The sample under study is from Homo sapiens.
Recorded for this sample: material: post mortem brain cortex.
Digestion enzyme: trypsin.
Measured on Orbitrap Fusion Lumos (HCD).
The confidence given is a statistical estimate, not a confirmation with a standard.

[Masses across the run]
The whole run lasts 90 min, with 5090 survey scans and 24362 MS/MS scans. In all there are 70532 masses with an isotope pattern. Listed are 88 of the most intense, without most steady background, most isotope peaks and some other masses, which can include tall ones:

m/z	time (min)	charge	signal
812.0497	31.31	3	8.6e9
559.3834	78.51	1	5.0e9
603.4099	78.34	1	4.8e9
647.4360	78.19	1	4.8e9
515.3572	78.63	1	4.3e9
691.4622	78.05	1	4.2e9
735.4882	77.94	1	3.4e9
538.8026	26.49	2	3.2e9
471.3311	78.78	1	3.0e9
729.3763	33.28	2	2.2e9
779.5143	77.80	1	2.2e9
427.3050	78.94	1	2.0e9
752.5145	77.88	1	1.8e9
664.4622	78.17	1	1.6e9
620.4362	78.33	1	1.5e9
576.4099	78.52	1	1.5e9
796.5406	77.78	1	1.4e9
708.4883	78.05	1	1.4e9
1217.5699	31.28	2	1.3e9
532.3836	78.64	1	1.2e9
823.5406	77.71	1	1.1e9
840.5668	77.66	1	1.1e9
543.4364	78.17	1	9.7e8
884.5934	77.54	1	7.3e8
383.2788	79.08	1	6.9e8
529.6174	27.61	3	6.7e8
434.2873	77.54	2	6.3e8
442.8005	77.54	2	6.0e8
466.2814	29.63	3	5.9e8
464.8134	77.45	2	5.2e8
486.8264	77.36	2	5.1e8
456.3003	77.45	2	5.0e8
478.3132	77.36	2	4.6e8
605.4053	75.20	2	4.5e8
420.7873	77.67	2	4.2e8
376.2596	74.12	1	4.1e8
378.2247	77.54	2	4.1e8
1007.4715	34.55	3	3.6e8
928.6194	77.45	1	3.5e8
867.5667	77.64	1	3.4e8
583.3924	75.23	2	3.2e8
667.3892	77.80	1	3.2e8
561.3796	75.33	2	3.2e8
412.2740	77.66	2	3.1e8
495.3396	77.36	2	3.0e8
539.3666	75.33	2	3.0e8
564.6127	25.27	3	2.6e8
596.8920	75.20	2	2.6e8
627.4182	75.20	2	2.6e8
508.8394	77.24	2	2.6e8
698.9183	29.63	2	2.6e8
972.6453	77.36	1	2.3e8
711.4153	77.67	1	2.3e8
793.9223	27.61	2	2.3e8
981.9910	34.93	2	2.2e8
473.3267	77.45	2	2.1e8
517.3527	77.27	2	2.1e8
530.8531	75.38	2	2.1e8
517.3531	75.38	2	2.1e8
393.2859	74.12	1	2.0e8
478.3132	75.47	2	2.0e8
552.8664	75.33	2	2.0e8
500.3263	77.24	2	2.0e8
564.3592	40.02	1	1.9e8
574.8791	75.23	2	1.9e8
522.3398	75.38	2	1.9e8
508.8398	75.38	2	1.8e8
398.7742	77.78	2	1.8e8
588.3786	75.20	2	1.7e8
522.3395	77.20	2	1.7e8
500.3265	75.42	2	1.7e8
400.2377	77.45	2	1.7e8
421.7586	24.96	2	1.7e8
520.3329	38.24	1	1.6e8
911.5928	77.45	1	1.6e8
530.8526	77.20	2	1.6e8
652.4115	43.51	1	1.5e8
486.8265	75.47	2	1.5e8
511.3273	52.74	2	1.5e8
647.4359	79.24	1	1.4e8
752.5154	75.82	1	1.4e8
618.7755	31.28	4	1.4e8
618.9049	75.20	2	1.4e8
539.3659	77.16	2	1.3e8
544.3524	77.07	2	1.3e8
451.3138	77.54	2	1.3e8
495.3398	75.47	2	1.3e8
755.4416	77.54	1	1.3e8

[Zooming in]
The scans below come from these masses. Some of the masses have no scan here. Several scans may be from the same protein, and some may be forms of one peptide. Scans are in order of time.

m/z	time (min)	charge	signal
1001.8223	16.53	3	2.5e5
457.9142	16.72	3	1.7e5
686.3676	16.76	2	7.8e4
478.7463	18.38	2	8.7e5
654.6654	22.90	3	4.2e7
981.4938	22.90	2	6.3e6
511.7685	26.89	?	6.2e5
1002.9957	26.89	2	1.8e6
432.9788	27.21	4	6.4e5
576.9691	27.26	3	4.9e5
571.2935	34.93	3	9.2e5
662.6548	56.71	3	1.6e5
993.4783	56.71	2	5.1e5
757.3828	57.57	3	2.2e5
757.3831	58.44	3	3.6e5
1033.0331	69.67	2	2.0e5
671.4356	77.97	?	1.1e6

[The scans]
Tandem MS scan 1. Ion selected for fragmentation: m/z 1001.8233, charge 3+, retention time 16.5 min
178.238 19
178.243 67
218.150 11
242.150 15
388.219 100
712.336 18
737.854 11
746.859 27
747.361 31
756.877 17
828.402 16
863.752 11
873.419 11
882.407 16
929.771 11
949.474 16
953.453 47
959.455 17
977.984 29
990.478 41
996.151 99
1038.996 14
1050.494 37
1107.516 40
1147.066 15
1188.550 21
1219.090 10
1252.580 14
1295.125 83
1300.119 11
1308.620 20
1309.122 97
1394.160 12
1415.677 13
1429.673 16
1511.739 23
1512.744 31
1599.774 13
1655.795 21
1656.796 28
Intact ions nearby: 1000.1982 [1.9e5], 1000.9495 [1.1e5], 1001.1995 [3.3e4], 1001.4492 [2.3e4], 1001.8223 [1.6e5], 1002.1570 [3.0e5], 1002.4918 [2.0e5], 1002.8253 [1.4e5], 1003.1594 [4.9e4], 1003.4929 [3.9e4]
Candidate: GPAGERGSP[+15.9949]GPAGP[+15.9949]KGSP[+15.9949]GEAGRP[+15.9949]GEAGLP[+15.9949]GAK
Estimated confidence: 40%
From: Collagen alpha-1(I) chain (COL1A1, P02452), if the peptide is right
Labelled peaks: y2 = 218.150 | y4 = 388.219 | y16 = 1511.739 | y18 = 1655.795 | y18²⁺ = 828.402 | b8 = 712.336 | b10 = 882.407 | b12 = 1050.494 | b13 = 1107.516 | b17²⁺ = 746.859 | b29²⁺ = 1308.620 | b17-H2O²⁺ = 737.854 | b29-NH3²⁺ = 1300.119 | precursor-NH3³⁺ = 996.151 | P[+15.9949]K internal = 242.150 | b17²⁺ iso1 = 747.361 | y16 iso1 = 1512.744 | y18 iso1 = 1656.796

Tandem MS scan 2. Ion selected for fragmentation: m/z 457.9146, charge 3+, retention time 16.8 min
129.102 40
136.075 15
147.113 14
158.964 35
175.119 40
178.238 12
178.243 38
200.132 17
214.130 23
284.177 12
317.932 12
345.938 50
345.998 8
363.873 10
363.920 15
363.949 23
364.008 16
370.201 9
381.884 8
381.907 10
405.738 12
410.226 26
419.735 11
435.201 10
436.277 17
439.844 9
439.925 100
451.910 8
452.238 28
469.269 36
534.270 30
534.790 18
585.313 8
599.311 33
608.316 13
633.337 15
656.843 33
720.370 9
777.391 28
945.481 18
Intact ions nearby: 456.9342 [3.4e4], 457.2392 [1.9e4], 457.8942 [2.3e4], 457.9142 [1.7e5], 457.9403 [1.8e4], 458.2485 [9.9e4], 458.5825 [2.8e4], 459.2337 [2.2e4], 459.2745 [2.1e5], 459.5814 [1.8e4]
Candidate: RRNPAGSVVMER
Estimated confidence: 99%
From: Pyridoxal kinase (PDXK, O00764)
Labelled peaks: y1 = 175.119 | y3 = 435.201 | y4 = 534.270 | y5 = 633.337 | y6 = 720.370 | y7 = 777.391 | y9 = 945.481 | y11²⁺ = 608.316 | b3²⁺ = 214.130 | b7²⁺ = 370.201 | b8²⁺ = 419.735 | b9²⁺ = 469.269 | b10²⁺ = 534.790 | b11²⁺ = 599.311 | b3-NH3 = 410.226 | precursor-H2O³⁺ = 451.910 | precursor-NH3³⁺ = 452.238

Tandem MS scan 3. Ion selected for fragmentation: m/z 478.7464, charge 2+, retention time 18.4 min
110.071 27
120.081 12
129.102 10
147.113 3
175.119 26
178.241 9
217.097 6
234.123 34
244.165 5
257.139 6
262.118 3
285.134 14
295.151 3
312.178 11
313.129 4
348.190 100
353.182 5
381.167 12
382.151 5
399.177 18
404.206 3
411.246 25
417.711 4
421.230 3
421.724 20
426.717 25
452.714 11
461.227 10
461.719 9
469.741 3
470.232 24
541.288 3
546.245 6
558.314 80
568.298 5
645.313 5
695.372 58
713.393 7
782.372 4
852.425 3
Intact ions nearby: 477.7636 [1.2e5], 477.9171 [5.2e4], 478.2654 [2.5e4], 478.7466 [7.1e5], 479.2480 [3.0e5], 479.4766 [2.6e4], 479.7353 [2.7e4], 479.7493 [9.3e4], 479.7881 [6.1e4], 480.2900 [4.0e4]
Candidate: NFHFVHR
Estimated confidence: 99%
From: Delta-1-pyrroline-5-carboxylate dehydrogenase, mitochondrial (ALDH4A1, P30038)
Labelled peaks: y1 = 175.119 | y2 = 312.178 | y3 = 411.246 | y4 = 558.314 | y5 = 695.372 | y5²⁺ = 348.190 | y6²⁺ = 421.724 | b2 = 262.118 | b3 = 399.177 | b4 = 546.245 | b5 = 645.313 | b6 = 782.372 | y2-NH3 = 295.151 | y4-NH3 = 541.288 | b3-H2O = 381.167 | b3-NH3 = 382.151 | a2 = 234.123 | precursor-H2O²⁺ = 469.741 | precursor-NH3²⁺ = 470.232 | FH-CO internal = 257.139 | FH internal = 285.134 | imm(H) = 110.071 | imm(F) = 120.081

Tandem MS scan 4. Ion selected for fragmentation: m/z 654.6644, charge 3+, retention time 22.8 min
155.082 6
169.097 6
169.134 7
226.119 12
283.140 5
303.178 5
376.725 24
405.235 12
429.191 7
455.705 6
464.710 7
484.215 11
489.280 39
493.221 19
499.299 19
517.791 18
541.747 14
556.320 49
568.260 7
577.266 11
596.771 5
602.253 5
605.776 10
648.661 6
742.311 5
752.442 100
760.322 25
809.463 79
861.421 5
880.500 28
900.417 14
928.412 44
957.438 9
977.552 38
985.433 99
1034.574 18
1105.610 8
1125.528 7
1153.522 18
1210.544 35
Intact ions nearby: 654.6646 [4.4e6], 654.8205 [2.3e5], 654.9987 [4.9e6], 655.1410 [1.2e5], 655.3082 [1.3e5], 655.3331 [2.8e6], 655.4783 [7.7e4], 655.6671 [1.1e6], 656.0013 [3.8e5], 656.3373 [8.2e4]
Candidate: SGDRGETGPAGPAGPVGPVGAR
Estimated confidence: 99%
From: Collagen alpha-1(I) chain (COL1A1, P02452)
Labelled peaks: y3 = 303.178 | y5 = 499.299 | y6 = 556.320 | y8 = 752.442 | y8²⁺ = 376.725 | y9 = 809.463 | y9²⁺ = 405.235 | y10 = 880.500 | y11 = 977.552 | y11²⁺ = 489.280 | y12 = 1034.574 | y12²⁺ = 517.791 | y13 = 1105.610 | b6 = 602.253 | b8 = 760.322 | b9²⁺ = 429.191 | b10 = 928.412 | b10²⁺ = 464.710 | b11 = 985.433 | b11²⁺ = 493.221 | b12²⁺ = 541.747 | b13 = 1153.522 | b13²⁺ = 577.266 | b14 = 1210.544 | b14²⁺ = 605.776 | b8-H2O = 742.311 | b10-H2O²⁺ = 455.705 | b11-H2O²⁺ = 484.215 | b13-H2O²⁺ = 568.260 | b14-H2O²⁺ = 596.771 | a10 = 900.417 | a11 = 957.438 | a13 = 1125.528 | precursor-H2O³⁺ = 648.661 | GP internal = 155.082 | PA internal = 169.097 | GPA internal = 226.119 | GPAG internal = 283.140

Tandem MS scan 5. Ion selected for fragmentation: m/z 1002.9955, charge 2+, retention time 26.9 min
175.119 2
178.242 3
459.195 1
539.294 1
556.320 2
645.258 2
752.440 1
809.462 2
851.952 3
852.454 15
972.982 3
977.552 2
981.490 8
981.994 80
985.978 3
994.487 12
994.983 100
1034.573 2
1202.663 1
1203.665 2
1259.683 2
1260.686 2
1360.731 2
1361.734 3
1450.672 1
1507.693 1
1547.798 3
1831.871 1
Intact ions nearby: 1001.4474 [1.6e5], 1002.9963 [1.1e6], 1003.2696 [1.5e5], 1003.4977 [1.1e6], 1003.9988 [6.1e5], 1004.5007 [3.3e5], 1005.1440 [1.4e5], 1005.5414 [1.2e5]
Candidate: [+43.0058]-SGDRGETGPAGPAGPVGPVGAR
Estimated confidence: 40%
From: Collagen alpha-1(I) chain (COL1A1, P02452), if the peptide is right
Labelled peaks: y1 = 175.119 | y6 = 556.320 | y8 = 752.440 | y9 = 809.462 | y11 = 977.552 | y12 = 1034.573 | y14 = 1202.663 | y15 = 1259.683 | y16 = 1360.731 | y19²⁺ = 851.952 | b4 = 459.195 | b6 = 645.258 | y6-NH3 = 539.294 | precursor-NH3²⁺ = 994.487 | y14 iso1 = 1203.665 | y15 iso1 = 1260.686

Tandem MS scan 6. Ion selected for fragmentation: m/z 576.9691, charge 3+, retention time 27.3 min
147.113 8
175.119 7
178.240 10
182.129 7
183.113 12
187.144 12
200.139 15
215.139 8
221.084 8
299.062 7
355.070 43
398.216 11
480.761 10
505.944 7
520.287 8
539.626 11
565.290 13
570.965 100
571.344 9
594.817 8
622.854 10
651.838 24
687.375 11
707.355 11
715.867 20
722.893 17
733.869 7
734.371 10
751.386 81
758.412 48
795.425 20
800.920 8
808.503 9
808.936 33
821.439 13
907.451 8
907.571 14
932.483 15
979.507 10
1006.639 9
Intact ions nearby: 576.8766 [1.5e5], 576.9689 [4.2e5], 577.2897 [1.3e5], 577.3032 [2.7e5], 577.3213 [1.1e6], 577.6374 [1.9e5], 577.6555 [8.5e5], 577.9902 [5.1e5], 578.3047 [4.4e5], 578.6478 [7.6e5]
Candidate: QVAQNLDRFHTFPR
Estimated confidence: 99%
From: Delta-1-pyrroline-5-carboxylate dehydrogenase, mitochondrial (ALDH4A1, P30038)
Labelled peaks: y1 = 175.119 | y4 = 520.287 | y7²⁺ = 480.761 | y9²⁺ = 594.817 | y10²⁺ = 651.838 | y11²⁺ = 715.867 | y12²⁺ = 751.386 | y13²⁺ = 800.920 | y11-NH3²⁺ = 707.355 | a2 = 200.139 | precursor-H2O³⁺ = 570.965

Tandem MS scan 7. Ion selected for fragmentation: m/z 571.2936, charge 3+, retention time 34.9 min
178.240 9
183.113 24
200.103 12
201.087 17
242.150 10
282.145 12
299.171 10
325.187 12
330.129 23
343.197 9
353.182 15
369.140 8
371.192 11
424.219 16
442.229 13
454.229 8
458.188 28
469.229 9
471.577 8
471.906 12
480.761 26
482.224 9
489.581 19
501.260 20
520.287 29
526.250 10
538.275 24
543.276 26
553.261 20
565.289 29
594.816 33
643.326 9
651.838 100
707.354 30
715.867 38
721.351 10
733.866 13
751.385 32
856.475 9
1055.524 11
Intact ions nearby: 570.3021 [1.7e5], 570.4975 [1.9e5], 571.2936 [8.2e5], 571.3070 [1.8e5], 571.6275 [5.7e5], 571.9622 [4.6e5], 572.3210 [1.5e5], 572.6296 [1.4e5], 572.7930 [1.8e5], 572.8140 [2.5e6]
Against scan 6, this peptide measures about 17.03 Da lighter. Recurring here: scan 6's y4, y7²⁺, y9²⁺, y10²⁺, y11²⁺ and y12²⁺.
Candidate: [-17.0265]-QVAQNLDRFHTFPR
Estimated confidence: 99%
From: Delta-1-pyrroline-5-carboxylate dehydrogenase, mitochondrial (ALDH4A1, P30038)
Labelled peaks: y4 = 520.287 | y7²⁺ = 480.761 | y8²⁺ = 538.275 | y9²⁺ = 594.816 | y10²⁺ = 651.838 | y11²⁺ = 715.867 | y12²⁺ = 751.385 | y12³⁺ = 501.260 | b3 = 282.145 | b9 = 1055.524 | y10-NH3²⁺ = 643.326 | y11-NH3²⁺ = 707.354 | a2 = 183.113 | precursor-H2O³⁺ = 565.289 | AQ internal = 200.103 | VAQ internal = 299.171

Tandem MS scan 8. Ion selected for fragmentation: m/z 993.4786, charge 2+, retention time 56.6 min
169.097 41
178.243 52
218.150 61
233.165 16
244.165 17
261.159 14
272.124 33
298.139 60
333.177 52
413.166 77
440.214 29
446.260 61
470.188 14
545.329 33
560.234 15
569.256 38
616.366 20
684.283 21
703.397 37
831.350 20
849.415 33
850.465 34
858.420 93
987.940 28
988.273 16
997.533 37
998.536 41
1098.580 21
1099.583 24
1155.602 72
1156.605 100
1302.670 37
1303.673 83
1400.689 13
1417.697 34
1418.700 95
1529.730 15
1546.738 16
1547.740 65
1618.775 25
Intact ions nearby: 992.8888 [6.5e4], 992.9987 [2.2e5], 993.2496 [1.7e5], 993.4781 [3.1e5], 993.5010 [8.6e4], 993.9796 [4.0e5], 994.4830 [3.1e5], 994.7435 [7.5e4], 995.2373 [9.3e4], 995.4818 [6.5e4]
Candidate: VGDPAEDFGTFFSAVIDAK
Estimated confidence: 99%
From: Delta-1-pyrroline-5-carboxylate dehydrogenase, mitochondrial (ALDH4A1, P30038)
Labelled peaks: y2 = 218.150 | y3 = 333.177 | y4 = 446.260 | y5 = 545.329 | y6 = 616.366 | y7 = 703.397 | y8 = 850.465 | y9 = 997.533 | y10 = 1098.580 | y11 = 1155.602 | y12 = 1302.670 | y13 = 1417.697 | y14 = 1546.738 | b3 = 272.124 | b5 = 440.214 | b6 = 569.256 | b7 = 684.283 | b8 = 831.350 | PA internal = 169.097 | PAE internal = 298.139 | DPAE internal = 413.166 | PAEDF internal = 560.234 | y9 iso1 = 998.536 | y10 iso1 = 1099.583 | y11 iso1 = 1156.605

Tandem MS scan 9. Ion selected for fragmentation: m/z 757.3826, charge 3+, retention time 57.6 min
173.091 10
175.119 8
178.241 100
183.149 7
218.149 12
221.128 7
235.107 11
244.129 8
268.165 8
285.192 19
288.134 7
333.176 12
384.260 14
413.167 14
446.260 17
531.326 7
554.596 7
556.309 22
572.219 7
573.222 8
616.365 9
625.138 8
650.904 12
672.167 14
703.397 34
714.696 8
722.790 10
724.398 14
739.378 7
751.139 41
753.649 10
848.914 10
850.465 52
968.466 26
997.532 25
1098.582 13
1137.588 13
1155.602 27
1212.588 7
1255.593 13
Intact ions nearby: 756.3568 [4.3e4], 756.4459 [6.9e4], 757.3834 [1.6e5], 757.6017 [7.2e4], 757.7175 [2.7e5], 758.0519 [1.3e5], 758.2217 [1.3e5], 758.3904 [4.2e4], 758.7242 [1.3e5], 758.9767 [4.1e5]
Relative to scan 8, the neutral mass is about 284.18 Da heavier. The peaks in common include that scan's y3, y4, y6, y7, y8, y9, y10 and y11. Shifted by that mass: that scan's b3 to 556.309 (b5 here), b5 to 724.398 (b7 here), b7 to 968.466 (b9 here).
Candidate: [+43.0058]-IKVGDPAEDFGTFFSAVIDAK
Estimated confidence: 85%
From: Delta-1-pyrroline-5-carboxylate dehydrogenase, mitochondrial (ALDH4A1, P30038)
Labelled peaks: y2 = 218.149 | y3 = 333.176 | y4 = 446.260 | y6 = 616.365 | y7 = 703.397 | y8 = 850.465 | y9 = 997.532 | y10 = 1098.582 | y11 = 1155.602 | b2 = 285.192 | b3 = 384.260 | b5 = 556.309 | b7 = 724.398 | b9 = 968.466 | y11-H2O = 1137.588 | y16-H2O²⁺ = 848.914 | b2-NH3 = 268.165 | b12-H2O = 1255.593 | FS internal = 235.107 | DPAE internal = 413.167

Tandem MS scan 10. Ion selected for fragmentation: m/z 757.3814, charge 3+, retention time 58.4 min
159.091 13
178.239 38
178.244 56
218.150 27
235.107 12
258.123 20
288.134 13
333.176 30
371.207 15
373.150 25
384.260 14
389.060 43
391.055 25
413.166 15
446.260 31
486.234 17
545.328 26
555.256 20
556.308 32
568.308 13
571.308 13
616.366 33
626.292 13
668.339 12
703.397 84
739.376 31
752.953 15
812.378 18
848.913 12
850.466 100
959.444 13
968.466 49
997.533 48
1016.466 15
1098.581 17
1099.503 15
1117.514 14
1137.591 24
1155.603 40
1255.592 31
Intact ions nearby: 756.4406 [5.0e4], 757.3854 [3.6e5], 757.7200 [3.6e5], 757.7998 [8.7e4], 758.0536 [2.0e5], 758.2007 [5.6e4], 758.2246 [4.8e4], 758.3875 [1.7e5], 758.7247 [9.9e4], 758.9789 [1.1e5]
Same precursor as scan 9. Recurring here: that scan's y3, y4, y6, y7, y8, y9, y10 and y11.
Candidate: [+43.0058]-IKVGDPAEDFGTFFSAVIDAK
Estimated confidence: 70%
Other possibilities: IK[+43.0058]VGDPAEDFGTFFSAVIDAK (confidence 10%)
The doubt is over which residue is modified.
From: Delta-1-pyrroline-5-carboxylate dehydrogenase, mitochondrial (ALDH4A1, P30038), if the peptide is right
Labelled peaks, assuming the first: y2 = 218.150 | y3 = 333.176 | y4 = 446.260 | y5 = 545.328 | y6 = 616.366 | y7 = 703.397 | y8 = 850.466 | y9 = 997.533 | y10 = 1098.581 | y11 = 1155.603 | b3 = 384.260 | b5 = 556.308 | b9 = 968.466 | y11-H2O = 1137.591 | y16-H2O²⁺ = 848.913 | b12-H2O = 1255.592 | FS internal = 235.107 | DPAE internal = 413.166

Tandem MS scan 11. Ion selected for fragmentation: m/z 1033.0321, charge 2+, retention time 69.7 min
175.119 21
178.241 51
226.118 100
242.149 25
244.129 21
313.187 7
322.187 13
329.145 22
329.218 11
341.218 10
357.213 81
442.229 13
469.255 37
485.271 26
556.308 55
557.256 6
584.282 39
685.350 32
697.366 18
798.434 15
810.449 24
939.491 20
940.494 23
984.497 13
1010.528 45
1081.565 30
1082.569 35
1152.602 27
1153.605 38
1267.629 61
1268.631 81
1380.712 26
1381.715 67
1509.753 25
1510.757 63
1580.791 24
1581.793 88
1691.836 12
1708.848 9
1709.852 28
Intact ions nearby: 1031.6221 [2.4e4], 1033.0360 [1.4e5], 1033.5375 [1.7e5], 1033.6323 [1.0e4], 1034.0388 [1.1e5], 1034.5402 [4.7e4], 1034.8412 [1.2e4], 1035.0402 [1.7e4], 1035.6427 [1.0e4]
Candidate: [+43.0058]-TVIQAEIDAAAELIDFFR
Estimated confidence: 90%
From: Delta-1-pyrroline-5-carboxylate dehydrogenase, mitochondrial (ALDH4A1, P30038)
Labelled peaks: y1 = 175.119 | y2 = 322.187 | y3 = 469.255 | y4 = 584.282 | y5 = 697.366 | y6 = 810.449 | y7 = 939.491 | y8 = 1010.528 | y9 = 1081.565 | y10 = 1152.602 | y11 = 1267.629 | y12 = 1380.712 | y13 = 1509.753 | y14 = 1580.791 | y15 = 1708.848 | b2 = 244.129 | b3 = 357.213 | b4 = 485.271 | b5 = 556.308 | b6 = 685.350 | b7 = 798.434 | b9 = 984.497 | y15-NH3 = 1691.836 | b2-H2O = 226.118 | a3 = 329.218 | IQ internal = 242.149 | IQA internal = 313.187 | QAE internal = 329.145 | VIQ internal = 341.218 | IQAE internal = 442.229 | y7 iso1 = 940.494 | y9 iso1 = 1082.569 | y10 iso1 = 1153.605 | y11 iso1 = 1268.631

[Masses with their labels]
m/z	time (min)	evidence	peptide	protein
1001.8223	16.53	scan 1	GPAGERGSP[+15.9949]GPAGP[+15.9949]KGSP[+15.9949]GEAGRP[+15.9949]GEAGLP[+15.9949]GAK (only a guess)	COL1A1, if the peptide is right
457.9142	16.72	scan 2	RRNPAGSVVMER	PDXK
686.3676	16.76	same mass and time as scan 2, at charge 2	RRNPAGSVVMER	PDXK
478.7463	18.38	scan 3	NFHFVHR	ALDH4A1
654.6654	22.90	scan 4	SGDRGETGPAGPAGPVGPVGAR	COL1A1
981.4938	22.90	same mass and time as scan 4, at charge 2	SGDRGETGPAGPAGPVGPVGAR	COL1A1
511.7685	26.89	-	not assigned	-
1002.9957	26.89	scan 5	[+43.0058]-SGDRGETGPAGPAGPVGPVGAR (only a guess)	COL1A1, if the peptide is right
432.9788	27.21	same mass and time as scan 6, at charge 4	QVAQNLDRFHTFPR	ALDH4A1
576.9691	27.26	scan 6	QVAQNLDRFHTFPR	ALDH4A1
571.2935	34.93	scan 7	[-17.0265]-QVAQNLDRFHTFPR	ALDH4A1
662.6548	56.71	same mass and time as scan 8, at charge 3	VGDPAEDFGTFFSAVIDAK	ALDH4A1
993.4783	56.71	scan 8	VGDPAEDFGTFFSAVIDAK	ALDH4A1
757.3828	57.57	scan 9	[+43.0058]-IKVGDPAEDFGTFFSAVIDAK	ALDH4A1
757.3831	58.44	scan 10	[+43.0058]-IKVGDPAEDFGTFFSAVIDAK (uncertain)	ALDH4A1, if the peptide is right
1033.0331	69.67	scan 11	[+43.0058]-TVIQAEIDAAAELIDFFR	ALDH4A1
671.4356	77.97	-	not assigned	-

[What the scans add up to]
- Scans 3, 6, 7, 8, 9 and 11: 5 peptides of Delta-1-pyrroline-5-carboxylate dehydrogenase, mitochondrial (ALDH4A1, P30038). These scans cover residues 154-171, 297-310, 319-325 and 375-395 of its 563 residues. Scan 10 may belong here too.